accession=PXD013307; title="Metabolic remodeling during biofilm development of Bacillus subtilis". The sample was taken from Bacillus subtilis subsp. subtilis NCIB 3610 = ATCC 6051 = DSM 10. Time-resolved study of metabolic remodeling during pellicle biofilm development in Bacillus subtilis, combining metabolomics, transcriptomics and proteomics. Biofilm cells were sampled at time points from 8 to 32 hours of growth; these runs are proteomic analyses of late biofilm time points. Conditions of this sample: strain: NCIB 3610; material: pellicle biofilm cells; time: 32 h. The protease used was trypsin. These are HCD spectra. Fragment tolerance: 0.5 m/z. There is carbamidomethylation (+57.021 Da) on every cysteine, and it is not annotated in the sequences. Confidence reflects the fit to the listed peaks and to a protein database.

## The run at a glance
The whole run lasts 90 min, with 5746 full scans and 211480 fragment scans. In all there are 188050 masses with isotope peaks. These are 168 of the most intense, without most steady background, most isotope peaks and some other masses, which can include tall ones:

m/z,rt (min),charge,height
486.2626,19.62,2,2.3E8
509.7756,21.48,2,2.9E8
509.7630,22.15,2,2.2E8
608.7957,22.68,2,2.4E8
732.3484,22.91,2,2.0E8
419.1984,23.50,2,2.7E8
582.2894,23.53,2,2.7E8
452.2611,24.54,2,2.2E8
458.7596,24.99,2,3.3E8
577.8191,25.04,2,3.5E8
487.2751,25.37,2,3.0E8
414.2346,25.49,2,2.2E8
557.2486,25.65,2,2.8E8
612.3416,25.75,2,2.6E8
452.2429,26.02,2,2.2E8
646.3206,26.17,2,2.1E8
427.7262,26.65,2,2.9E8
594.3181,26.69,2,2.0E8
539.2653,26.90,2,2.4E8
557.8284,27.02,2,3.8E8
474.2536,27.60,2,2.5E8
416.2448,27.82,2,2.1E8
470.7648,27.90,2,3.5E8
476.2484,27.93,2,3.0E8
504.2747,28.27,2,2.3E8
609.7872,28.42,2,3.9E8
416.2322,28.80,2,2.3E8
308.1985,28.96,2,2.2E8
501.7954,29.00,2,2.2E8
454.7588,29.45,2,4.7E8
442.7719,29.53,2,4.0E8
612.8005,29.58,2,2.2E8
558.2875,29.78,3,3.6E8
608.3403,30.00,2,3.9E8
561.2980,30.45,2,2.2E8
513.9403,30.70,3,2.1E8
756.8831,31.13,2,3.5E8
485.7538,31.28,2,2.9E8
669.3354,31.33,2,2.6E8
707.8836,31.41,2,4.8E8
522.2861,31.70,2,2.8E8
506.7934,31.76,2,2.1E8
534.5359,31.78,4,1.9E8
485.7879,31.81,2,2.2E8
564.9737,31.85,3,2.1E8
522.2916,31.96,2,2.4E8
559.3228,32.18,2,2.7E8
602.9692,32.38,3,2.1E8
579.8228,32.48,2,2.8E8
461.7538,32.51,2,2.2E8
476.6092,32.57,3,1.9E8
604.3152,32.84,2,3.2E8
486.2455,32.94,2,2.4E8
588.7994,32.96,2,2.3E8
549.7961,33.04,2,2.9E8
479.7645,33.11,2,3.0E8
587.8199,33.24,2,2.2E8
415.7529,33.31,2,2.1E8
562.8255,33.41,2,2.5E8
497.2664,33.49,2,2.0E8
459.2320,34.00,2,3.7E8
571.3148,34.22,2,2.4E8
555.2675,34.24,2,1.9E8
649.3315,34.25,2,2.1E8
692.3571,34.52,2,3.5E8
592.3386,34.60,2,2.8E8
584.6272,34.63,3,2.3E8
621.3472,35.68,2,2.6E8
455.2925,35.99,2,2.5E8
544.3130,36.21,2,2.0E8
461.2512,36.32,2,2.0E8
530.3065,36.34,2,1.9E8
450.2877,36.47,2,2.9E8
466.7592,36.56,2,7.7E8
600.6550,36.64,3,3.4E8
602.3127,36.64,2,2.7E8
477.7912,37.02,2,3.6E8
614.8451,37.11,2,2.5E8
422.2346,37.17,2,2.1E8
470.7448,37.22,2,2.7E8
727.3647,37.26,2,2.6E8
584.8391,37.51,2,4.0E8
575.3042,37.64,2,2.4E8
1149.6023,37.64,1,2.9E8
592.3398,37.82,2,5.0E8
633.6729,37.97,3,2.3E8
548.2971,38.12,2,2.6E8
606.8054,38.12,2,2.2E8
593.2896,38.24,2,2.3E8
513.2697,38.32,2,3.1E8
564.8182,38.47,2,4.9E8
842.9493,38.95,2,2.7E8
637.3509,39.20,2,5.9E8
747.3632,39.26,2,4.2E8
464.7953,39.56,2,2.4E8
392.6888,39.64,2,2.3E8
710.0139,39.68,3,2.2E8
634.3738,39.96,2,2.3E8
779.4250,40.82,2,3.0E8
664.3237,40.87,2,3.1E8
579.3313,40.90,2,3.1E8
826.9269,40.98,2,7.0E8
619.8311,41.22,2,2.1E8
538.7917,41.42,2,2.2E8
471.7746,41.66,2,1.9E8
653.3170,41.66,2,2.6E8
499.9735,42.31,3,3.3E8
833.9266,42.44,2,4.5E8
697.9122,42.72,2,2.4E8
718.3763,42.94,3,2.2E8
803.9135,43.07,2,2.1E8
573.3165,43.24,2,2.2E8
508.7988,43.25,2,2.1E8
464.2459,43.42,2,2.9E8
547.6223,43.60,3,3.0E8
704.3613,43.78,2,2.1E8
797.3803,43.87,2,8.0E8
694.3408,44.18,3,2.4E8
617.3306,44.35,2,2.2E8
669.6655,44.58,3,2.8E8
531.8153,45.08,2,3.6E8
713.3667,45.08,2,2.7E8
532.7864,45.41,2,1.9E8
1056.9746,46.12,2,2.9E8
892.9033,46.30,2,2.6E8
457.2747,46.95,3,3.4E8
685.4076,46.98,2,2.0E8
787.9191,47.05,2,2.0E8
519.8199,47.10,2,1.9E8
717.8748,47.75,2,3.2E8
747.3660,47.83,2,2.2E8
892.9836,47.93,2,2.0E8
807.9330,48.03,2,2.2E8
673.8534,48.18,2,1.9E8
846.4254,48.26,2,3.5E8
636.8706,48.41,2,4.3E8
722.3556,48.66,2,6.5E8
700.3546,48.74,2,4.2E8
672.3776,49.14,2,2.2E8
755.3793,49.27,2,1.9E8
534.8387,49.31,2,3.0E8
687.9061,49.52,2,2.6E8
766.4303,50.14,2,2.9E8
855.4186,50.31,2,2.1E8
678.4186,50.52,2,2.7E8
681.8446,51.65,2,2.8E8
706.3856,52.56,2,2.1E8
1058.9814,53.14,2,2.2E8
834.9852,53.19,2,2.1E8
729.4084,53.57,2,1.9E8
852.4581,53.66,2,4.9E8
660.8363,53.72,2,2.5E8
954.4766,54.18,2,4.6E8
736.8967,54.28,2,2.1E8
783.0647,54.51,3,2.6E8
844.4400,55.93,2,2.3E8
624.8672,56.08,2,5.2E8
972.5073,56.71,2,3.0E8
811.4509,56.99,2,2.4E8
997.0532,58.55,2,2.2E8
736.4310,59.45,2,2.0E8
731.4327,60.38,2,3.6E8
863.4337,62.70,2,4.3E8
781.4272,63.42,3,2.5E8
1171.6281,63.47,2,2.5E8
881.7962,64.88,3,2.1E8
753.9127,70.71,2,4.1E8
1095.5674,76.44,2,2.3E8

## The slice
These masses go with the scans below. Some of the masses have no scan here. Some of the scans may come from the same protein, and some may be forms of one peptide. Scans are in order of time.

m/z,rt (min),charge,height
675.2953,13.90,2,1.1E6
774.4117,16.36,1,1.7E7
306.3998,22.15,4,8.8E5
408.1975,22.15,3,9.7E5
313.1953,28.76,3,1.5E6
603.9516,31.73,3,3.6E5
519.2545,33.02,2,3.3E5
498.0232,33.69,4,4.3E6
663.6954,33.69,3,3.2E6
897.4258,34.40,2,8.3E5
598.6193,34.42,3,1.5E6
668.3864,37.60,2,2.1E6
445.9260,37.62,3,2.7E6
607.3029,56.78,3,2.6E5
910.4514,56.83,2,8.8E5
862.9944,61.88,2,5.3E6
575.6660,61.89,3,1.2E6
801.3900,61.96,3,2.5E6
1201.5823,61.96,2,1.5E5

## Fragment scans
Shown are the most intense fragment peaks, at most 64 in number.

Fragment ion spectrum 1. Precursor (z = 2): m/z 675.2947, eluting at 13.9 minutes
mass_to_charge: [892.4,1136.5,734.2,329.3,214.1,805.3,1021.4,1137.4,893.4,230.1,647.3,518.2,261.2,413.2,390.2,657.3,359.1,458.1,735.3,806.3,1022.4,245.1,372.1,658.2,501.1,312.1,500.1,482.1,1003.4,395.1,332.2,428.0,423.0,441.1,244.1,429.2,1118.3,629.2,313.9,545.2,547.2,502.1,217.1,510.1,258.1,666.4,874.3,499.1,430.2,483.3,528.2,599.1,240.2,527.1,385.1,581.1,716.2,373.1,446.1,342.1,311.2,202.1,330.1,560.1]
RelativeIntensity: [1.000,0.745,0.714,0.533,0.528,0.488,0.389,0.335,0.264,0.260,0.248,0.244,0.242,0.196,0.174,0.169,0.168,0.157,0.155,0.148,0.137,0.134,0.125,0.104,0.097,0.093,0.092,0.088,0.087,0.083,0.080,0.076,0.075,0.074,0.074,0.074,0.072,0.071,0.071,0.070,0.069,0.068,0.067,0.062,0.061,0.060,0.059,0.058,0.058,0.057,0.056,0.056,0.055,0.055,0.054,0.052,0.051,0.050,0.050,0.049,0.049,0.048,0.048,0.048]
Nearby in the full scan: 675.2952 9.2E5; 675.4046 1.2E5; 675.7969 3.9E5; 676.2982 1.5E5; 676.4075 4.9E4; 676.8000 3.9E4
What each peak is: 261.2: y2, 390.2: y3, 518.2: y4, 647.3: y5, 734.2: y6, 805.3: y7, 892.4: y8, 1021.4: y9, 1136.5: y10, 214.1: b2, 329.3: b3, 458.1: b4, 545.2: b5, 244.1: y2-NH3, 372.1: y3-H2O, 500.1: y4-H2O, 501.1: y4-NH3, 629.2: y5-H2O, 874.3: y8-H2O, 1003.4: y9-H2O, 1118.3: y10-H2O, 311.2: b3-H2O, 312.1: b3-NH3, 441.1: b4-NH3, 527.1: b5-H2O, 528.2: b5-NH3, 599.1: b6-NH3, 666.4: precursor-H2O²⁺, 735.3: y6 iso1, 806.3: y7 iso1, 893.4: y8 iso1, 1022.4: y9 iso1, 1137.4: y10 iso1
Leading candidate: VNDESASEQENK
Reliability: high, 99%

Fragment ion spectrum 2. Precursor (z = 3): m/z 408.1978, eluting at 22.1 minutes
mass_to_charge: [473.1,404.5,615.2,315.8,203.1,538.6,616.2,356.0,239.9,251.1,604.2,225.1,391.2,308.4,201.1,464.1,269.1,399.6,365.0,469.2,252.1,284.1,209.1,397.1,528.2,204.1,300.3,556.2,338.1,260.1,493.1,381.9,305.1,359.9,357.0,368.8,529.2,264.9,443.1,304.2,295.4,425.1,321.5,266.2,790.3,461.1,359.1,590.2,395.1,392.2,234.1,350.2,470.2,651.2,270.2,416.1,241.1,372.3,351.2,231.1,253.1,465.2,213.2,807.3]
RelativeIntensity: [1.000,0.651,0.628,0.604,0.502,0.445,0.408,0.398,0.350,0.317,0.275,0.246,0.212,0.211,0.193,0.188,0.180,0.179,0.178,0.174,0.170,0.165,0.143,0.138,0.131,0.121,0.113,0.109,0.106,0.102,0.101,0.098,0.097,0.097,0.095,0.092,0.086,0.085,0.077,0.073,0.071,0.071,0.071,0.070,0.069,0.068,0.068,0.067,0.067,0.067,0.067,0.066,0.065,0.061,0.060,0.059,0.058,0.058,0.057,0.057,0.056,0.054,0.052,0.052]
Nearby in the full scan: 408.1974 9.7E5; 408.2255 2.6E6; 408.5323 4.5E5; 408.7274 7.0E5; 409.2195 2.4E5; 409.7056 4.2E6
What each peak is: 239.9: y3²⁺, 304.2: y4²⁺, 203.1: y4³⁺, 368.8: y5²⁺, 807.3: y6, 404.5: y6²⁺, 473.1: y7²⁺, 315.8: y7³⁺, 538.6: y8²⁺, 416.1: b3, 469.2: b4-H2O, 251.1: a2, 470.2: b4-H2O iso1
Leading candidate: FMHAEEFRR
Reliability: high, 98%

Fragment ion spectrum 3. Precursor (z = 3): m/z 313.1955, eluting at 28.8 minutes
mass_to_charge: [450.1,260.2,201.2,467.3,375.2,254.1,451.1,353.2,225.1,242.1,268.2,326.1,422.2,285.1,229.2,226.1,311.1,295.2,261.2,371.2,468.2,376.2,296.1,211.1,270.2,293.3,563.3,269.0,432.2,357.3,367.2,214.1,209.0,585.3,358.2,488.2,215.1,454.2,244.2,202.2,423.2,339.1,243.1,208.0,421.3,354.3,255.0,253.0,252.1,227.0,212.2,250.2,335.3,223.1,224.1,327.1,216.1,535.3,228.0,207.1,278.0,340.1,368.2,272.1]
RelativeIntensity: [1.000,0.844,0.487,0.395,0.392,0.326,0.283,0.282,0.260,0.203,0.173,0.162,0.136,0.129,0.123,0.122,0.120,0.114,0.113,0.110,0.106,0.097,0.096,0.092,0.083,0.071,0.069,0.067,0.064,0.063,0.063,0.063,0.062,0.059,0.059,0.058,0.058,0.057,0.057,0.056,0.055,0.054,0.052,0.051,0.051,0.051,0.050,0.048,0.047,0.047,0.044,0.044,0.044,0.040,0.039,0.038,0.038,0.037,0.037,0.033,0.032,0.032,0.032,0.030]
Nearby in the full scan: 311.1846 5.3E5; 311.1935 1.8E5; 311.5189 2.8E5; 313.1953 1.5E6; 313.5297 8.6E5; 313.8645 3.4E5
What each peak is: 260.2: y2, 375.2: y3, 585.3: y5, 225.1: b2, 353.2: b3, 450.1: b4, 563.3: b5, 207.1: b2-H2O, 354.3: b3 iso1, 376.2: y3 iso1, 451.1: b4 iso1
Leading candidate: E[Dehydrated]LKPIDIK
Reliability: fairly high, 85%
Next best: none of these - very low, 15%

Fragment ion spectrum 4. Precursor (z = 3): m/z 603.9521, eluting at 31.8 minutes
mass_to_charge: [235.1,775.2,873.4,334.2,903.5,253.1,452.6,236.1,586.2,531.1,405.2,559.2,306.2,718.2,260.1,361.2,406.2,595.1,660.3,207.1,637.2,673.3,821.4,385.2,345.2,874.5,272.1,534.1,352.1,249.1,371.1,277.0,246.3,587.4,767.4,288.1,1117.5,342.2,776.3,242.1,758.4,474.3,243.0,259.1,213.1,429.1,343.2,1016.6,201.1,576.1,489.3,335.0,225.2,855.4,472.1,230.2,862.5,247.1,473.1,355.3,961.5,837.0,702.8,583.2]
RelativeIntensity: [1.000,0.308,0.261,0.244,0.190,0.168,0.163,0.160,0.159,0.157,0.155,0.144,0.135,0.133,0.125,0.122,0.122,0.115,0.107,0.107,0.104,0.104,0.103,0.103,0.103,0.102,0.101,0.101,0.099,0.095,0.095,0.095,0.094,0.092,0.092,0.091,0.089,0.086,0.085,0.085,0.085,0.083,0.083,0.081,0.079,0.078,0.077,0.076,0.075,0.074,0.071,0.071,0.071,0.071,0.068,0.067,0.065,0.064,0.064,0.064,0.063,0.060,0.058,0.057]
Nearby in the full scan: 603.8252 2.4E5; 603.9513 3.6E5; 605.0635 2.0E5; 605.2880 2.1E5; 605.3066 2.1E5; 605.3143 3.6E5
What each peak is: 288.1: y2, 345.2: y3, 474.3: y4, 531.1: y5, 660.3: y6, 775.2: y7, 903.5: y8, 452.6: y8²⁺, 1016.6: y9, 1117.5: y10, 559.2: y10²⁺, 637.2: y12²⁺, 702.8: y13²⁺, 767.4: y14²⁺, 277.0: b2, 576.1: b5-H2O, 249.1: a2, 758.4: y14-H2O²⁺ or y7-NH3
Leading candidate: M[Oxidation]EEMGVTIKDEGEGLR
Reliability: high, 99%

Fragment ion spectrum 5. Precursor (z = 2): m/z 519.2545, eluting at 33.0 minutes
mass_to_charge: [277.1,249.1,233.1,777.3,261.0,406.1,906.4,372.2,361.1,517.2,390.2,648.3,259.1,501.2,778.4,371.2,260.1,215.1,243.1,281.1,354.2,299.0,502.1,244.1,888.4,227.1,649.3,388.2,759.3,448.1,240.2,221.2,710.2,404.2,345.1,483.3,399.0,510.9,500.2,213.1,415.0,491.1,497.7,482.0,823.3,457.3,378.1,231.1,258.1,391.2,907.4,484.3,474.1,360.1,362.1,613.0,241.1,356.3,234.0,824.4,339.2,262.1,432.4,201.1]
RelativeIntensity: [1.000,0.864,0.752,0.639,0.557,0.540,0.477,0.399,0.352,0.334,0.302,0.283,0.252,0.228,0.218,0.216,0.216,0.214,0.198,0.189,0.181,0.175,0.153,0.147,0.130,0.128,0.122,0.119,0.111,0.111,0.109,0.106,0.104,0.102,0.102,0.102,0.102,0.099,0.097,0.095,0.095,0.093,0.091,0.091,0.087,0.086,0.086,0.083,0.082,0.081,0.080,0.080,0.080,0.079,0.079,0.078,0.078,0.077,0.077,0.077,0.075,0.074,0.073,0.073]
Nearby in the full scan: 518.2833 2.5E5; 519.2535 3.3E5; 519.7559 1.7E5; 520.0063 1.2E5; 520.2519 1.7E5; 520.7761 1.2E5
What each peak is: 361.1: y3, 517.2: y5, 648.3: y6, 777.3: y7, 906.4: y8, 261.0: b2, 390.2: b3, 759.3: y7-H2O, 888.4: y8-H2O, 372.2: b3-H2O, 233.1: a2, 243.1: b2-H2O or y2-NH3, 391.2: b3 iso1, 649.3: y6 iso1, 907.4: y8 iso1
Leading candidate: MEEMGVTIK
Reliability: high, 99%

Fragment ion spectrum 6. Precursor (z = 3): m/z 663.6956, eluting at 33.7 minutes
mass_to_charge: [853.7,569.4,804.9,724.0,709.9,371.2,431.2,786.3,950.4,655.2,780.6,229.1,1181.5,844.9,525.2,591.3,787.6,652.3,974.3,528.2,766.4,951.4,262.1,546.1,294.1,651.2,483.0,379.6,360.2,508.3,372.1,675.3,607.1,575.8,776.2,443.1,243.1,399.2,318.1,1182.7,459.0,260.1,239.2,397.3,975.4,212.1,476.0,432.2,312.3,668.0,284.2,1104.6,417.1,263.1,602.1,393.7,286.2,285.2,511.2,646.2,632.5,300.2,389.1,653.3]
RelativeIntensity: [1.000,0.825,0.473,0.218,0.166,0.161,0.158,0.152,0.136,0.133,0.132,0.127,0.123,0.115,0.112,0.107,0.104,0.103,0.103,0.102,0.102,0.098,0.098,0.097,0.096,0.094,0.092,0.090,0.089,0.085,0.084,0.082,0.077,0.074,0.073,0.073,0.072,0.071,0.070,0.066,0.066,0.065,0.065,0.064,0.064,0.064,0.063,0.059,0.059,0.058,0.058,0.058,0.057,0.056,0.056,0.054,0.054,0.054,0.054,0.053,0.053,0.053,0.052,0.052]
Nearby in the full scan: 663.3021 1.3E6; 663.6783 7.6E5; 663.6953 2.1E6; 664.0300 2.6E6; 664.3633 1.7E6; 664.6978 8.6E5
What each peak is: 260.1: y2, 397.3: y3, 525.2: y4, 575.8: y10²⁺, 632.5: y11²⁺, 668.0: y12²⁺, 804.9: y15²⁺, 853.7: y16²⁺, 569.4: y16³⁺, 284.2: b3, 655.2: b7, 675.3: b14²⁺, 243.1: y2-NH3, 508.3: y4-NH3, 724.0: b15-H2O²⁺
Leading candidate: VALPGGCAIGSRPIDQHLK
Reliability: high, 99%

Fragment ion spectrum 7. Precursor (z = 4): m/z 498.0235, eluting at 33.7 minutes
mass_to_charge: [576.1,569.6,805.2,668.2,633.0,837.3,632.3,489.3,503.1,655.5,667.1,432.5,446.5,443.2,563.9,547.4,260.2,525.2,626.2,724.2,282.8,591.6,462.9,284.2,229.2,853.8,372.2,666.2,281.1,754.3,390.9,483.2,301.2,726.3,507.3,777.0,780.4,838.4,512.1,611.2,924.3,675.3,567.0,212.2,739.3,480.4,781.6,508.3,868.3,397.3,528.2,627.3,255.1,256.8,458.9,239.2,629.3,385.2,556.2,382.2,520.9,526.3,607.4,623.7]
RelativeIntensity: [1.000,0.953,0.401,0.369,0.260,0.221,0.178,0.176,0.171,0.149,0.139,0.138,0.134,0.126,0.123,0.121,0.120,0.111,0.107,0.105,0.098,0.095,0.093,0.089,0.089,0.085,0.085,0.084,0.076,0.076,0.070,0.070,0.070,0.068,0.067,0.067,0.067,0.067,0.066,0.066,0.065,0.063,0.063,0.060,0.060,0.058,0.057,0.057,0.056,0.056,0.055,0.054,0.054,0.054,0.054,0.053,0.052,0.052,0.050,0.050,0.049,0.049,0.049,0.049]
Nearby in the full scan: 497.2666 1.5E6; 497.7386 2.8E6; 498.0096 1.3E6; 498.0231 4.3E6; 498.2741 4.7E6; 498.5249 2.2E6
The same neutral mass as scan 6, at another charge and at about the same time. The peaks in common include that scan's y3, y4, y10²⁺, y11²⁺, y12²⁺, y15²⁺, y16²⁺ and y16³⁺.
What each peak is: 260.2: y2, 397.3: y3, 525.2: y4, 547.4: y9²⁺, 576.1: y10²⁺, 632.3: y11²⁺, 668.2: y12²⁺, 805.2: y15²⁺, 853.8: y16²⁺, 569.6: y16³⁺, 284.2: b3, 655.5: b7, 726.3: b8, 507.3: y4-H2O, 526.3: y4 iso1
Leading candidate: VALPGGCAIGSRPIDQHLK
Reliability: high, 99%

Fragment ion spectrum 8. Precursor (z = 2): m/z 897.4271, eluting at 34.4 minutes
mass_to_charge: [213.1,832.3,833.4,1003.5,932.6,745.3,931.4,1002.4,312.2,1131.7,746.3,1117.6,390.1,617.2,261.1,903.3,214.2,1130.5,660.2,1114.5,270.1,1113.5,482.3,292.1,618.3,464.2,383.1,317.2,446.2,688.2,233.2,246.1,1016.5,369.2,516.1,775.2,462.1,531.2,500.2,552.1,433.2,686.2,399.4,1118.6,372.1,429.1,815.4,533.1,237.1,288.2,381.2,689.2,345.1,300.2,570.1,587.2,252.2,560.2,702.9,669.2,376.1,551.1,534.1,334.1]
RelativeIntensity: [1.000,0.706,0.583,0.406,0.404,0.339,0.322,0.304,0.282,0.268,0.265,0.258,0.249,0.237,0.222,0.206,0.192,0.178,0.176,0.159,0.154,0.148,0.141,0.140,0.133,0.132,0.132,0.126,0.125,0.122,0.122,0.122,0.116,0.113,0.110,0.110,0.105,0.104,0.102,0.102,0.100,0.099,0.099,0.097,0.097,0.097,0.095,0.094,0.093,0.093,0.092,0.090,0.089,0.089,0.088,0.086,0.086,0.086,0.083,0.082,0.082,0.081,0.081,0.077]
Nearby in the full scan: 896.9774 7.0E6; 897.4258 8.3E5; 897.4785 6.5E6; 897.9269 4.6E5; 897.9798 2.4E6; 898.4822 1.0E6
Relative to scan 4, this peptide measures about 15.99 Da lighter. The peaks in common include that scan's y3, y5, y6, y7, y8, y9, y10 and y13²⁺. Shifted by that mass: that scan's b2 to 261.1.
What each peak is: 288.2: y2, 345.1: y3, 531.2: y5, 660.2: y6, 775.2: y7, 903.3: y8, 1016.5: y9, 1117.6: y10, 702.9: y13²⁺, 832.3: y15²⁺, 261.1: b2, 390.1: b3, 372.1: b3-H2O, 560.2: b5-H2O, 1002.4: b9-NH3, 233.2: a2, 1118.6: y10 iso1
Leading candidate: MEEMGVTIKDEGEGLR
Reliability: high, 99%

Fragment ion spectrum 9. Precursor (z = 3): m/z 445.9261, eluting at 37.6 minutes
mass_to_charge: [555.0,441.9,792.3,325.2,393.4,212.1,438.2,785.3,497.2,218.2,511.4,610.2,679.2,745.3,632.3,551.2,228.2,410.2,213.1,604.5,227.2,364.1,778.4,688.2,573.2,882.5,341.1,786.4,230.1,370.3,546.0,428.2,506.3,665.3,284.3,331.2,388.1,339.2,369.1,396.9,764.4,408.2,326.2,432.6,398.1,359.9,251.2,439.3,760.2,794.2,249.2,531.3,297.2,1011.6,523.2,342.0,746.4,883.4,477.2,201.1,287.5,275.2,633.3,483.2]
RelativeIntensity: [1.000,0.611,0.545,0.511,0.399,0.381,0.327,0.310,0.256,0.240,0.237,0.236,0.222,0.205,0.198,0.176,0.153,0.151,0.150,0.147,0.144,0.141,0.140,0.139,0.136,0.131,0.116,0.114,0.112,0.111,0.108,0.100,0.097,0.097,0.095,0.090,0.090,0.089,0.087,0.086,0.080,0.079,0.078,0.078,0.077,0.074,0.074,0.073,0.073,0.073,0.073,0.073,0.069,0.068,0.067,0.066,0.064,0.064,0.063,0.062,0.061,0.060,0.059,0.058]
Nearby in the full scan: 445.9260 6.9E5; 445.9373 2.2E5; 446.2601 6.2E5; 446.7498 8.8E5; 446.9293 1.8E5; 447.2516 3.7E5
What each peak is: 218.2: y2, 331.2: y3, 531.3: y5, 632.3: y6, 745.3: y7, 882.5: y8, 441.9: y8²⁺, 1011.6: y9, 506.3: y9²⁺, 555.0: y10²⁺, 370.3: y10³⁺, 604.5: y11²⁺, 228.2: b3, 325.2: b4, 201.1: y2-NH3, 546.0: y10-H2O²⁺, 297.2: a4, 633.3: y6 iso1, 746.4: y7 iso1, 883.4: y8 iso1
Leading candidate: GAVPEHLTSLIAK
Reliability: high, 99%

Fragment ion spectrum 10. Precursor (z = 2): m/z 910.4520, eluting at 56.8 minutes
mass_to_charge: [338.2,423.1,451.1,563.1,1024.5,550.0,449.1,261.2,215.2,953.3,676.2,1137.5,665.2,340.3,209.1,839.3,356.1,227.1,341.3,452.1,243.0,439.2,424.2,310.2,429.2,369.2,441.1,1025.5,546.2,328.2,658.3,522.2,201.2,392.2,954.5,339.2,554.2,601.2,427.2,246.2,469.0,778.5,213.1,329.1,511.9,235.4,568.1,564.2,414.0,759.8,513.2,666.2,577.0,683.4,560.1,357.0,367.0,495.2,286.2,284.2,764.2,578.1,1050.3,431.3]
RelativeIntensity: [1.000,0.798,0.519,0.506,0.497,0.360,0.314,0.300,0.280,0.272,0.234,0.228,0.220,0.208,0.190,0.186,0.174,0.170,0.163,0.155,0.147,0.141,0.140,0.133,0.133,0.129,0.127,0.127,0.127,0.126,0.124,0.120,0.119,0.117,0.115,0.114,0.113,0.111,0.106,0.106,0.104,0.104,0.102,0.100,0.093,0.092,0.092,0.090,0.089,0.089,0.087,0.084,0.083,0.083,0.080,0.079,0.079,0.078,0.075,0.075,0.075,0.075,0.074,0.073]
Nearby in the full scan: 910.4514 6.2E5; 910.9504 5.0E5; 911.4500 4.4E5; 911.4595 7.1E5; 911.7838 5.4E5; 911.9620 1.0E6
What each peak is: 261.2: y3, 392.2: y4, 449.1: y5, 563.1: y6, 676.2: y7, 839.3: y8, 953.3: y9, 1024.5: y10, 1137.5: y11, 227.1: b2, 356.1: b3, 469.0: b4, 568.1: b5, 683.4: b6, 243.0: y3-H2O, 546.2: y6-NH3, 658.3: y7-H2O, 209.1: b2-H2O, 338.2: b3-H2O, 451.1: b4-H2O, 550.0: b5-H2O, 665.2: b6-H2O, 778.5: b7-H2O, 328.2: a3, 441.1: a4, 452.1: b4-H2O iso1, 564.2: y6 iso1, 666.2: b6-H2O iso1, 954.5: y9 iso1, 1025.5: y10 iso1
Leading candidate: EPEIVDLANYINGMGGK
Reliability: high, 99%

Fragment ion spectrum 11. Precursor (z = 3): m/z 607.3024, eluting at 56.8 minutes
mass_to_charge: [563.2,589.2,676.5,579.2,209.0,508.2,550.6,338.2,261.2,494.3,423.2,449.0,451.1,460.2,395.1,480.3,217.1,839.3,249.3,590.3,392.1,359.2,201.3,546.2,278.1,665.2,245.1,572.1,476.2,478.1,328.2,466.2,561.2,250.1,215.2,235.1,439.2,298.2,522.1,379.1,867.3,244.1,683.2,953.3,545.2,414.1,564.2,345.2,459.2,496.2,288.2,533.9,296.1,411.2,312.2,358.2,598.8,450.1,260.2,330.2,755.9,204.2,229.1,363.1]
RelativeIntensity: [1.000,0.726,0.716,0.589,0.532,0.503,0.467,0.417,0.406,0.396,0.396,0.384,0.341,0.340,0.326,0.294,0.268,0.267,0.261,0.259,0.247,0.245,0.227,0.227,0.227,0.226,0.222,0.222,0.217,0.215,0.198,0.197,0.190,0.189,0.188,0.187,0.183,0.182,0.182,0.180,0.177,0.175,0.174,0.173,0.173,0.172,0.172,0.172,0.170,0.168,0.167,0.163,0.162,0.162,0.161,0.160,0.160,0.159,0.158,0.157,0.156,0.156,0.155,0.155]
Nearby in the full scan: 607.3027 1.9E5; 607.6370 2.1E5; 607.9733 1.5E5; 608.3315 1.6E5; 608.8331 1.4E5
Same neutral mass as scan 10, at another charge and at about the same time. Recurring here: that scan's b6, y3, y4, y5, y6, y8 and y9.
What each peak is: 204.2: y2, 261.2: y3, 392.1: y4, 449.0: y5, 563.2: y6, 839.3: y8, 953.3: y9, 683.2: b6, 867.3: b8, 545.2: y6-H2O, 546.2: y6-NH3, 209.0: b2-H2O, 451.1: b4-H2O, 665.2: b6-H2O, 676.5: y13²⁺ or y7, 450.1: y5 iso1, 564.2: y6 iso1
Leading candidate: EPEIVDLANYINGMGGK
Reliability: high, 99%

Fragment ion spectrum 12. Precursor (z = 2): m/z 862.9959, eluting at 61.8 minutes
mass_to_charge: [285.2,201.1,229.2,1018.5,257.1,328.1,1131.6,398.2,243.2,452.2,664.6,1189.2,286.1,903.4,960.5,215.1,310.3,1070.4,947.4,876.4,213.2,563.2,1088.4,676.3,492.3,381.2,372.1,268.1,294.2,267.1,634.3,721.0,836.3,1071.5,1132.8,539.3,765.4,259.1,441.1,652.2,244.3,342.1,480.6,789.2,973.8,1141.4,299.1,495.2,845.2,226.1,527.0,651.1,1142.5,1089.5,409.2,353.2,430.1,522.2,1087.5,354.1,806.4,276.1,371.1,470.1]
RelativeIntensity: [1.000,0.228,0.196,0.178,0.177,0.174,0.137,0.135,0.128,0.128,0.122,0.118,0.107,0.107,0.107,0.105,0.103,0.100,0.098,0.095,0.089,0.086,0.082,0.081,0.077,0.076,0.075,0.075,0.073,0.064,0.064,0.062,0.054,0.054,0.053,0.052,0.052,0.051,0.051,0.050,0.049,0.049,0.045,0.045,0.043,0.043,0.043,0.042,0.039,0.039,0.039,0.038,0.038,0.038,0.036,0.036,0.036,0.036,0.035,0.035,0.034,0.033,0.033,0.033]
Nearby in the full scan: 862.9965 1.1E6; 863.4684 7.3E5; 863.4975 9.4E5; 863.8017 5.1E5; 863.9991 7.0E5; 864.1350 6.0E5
What each peak is: 276.1: y2, 492.3: y4, 563.2: y5, 676.3: y6, 876.4: y8, 947.4: y9, 1018.5: y10, 1131.6: y11, 664.6: y13²⁺, 721.0: y14²⁺, 285.2: b3, 398.2: b4, 495.2: b5, 259.1: y2-NH3, 267.1: b3-H2O, 268.1: b3-NH3, 381.2: b4-NH3, 257.1: a3, 1132.8: y11 iso1
Leading candidate: NAVLPVIAASLLASEEK
Reliability: high, 99%

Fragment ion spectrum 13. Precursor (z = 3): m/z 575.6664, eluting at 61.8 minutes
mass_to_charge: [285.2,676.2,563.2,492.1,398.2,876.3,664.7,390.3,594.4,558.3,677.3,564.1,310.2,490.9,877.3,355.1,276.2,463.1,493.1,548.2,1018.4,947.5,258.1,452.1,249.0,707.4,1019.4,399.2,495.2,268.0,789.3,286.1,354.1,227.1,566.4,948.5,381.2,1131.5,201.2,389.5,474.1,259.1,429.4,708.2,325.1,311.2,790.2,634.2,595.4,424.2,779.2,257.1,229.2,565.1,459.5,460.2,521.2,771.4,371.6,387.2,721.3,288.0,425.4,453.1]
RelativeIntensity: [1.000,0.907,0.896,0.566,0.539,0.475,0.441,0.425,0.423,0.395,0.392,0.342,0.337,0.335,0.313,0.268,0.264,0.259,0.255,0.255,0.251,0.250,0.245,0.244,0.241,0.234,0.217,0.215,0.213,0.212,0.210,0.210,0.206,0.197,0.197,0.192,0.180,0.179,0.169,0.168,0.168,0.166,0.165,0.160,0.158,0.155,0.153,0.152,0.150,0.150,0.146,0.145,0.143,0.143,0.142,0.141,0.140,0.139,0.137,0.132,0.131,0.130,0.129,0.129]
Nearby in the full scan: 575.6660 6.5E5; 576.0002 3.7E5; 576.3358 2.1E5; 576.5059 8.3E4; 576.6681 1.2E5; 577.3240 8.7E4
Same neutral mass as scan 12, in a different charge state and at about the same time. The peaks in common include scan 12's y5, y6, y8, y9, y10, y11, y13²⁺ and y14²⁺.
What each peak is: 276.2: y2, 492.1: y4, 563.2: y5, 676.2: y6, 789.3: y7, 876.3: y8, 947.5: y9, 1018.4: y10, 1131.5: y11, 664.7: y13²⁺, 721.3: y14²⁺, 285.2: b3, 398.2: b4, 495.2: b5, 594.4: b6, 707.4: b7, 258.1: y2-H2O, 387.2: y3-H2O, 771.4: y7-H2O, 268.0: b3-NH3, 257.1: a3, 474.1: y9²⁺ or y4-H2O, 566.4: y11²⁺ or a6, 493.1: y4 iso1, 564.1: y5 iso1, 595.4: b6 iso1, 677.3: y6 iso1, 877.3: y8 iso1, 948.5: y9 iso1
Leading candidate: NAVLPVIAASLLASEEK
Reliability: high, 99%

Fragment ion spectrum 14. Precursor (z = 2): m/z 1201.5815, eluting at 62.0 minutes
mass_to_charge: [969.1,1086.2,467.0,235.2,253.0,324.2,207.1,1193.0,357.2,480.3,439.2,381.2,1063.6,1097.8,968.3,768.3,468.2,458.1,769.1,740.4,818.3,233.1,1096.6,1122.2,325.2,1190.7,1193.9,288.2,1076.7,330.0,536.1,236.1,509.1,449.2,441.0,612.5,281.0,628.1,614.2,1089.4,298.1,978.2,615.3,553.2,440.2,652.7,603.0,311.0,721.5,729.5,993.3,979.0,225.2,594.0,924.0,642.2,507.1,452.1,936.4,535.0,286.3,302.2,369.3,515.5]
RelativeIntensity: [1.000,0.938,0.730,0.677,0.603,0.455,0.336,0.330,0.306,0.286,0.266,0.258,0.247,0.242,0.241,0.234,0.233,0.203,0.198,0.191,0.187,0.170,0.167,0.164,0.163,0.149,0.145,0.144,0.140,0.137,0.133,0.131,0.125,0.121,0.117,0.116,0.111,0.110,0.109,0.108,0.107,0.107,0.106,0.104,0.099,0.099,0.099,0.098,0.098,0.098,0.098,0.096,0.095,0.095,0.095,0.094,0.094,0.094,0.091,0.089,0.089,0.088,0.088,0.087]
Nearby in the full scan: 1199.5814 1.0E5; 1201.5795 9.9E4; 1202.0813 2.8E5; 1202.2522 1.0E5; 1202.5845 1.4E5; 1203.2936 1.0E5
What each peak is: 288.2: y2, 1190.7: y10, 233.1: b2, 330.0: b3, 467.0: b4, 768.3: b7, 449.2: b4-H2O, 439.2: a4, 740.4: a7, 1193.0: precursor-H2O²⁺
Leading candidate: TMPHPGFPTDMQSQMMALLLR
Reliability: fairly high, 90%

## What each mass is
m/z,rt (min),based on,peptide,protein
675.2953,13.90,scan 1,VNDESASEQENK,murAA
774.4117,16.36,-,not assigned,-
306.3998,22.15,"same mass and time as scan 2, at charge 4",FMHAEEFRR,murAA
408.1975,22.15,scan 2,FMHAEEFRR,murAA
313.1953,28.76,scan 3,E[Dehydrated]LKPIDIK,murAA
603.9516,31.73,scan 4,M[Oxidation]EEMGVTIKDEGEGLR,murAA
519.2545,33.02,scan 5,MEEMGVTIK,murAA
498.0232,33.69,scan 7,VALPGGCAIGSRPIDQHLK,murAA
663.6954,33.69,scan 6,VALPGGCAIGSRPIDQHLK,murAA
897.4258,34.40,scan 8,MEEMGVTIKDEGEGLR,murAA
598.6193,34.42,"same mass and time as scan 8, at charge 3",MEEMGVTIKDEGEGLR,murAA
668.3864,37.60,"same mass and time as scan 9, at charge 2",GAVPEHLTSLIAK,murAA
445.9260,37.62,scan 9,GAVPEHLTSLIAK,murAA
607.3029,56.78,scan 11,EPEIVDLANYINGMGGK,murAA
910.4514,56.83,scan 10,EPEIVDLANYINGMGGK,murAA
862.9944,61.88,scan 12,NAVLPVIAASLLASEEK,murAA
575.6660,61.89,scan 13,NAVLPVIAASLLASEEK,murAA
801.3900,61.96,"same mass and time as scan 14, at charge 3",TMPHPGFPTDMQSQMMALLLR,murAA
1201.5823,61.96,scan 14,TMPHPGFPTDMQSQMMALLLR,murAA

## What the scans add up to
- Scans 1, 2, 3, 4, 5, 6, 7, 8, 9, 10, 11, 12, 13 and 14: 10 peptides of UDP-N-acetylglucosamine 1-carboxyvinyltransferase 1 (murAA, P70965). These scans cover residues 23-39, 111-129, 190-206, 255-283, 289-317, 333-341 and 417-428 of its 436 residues.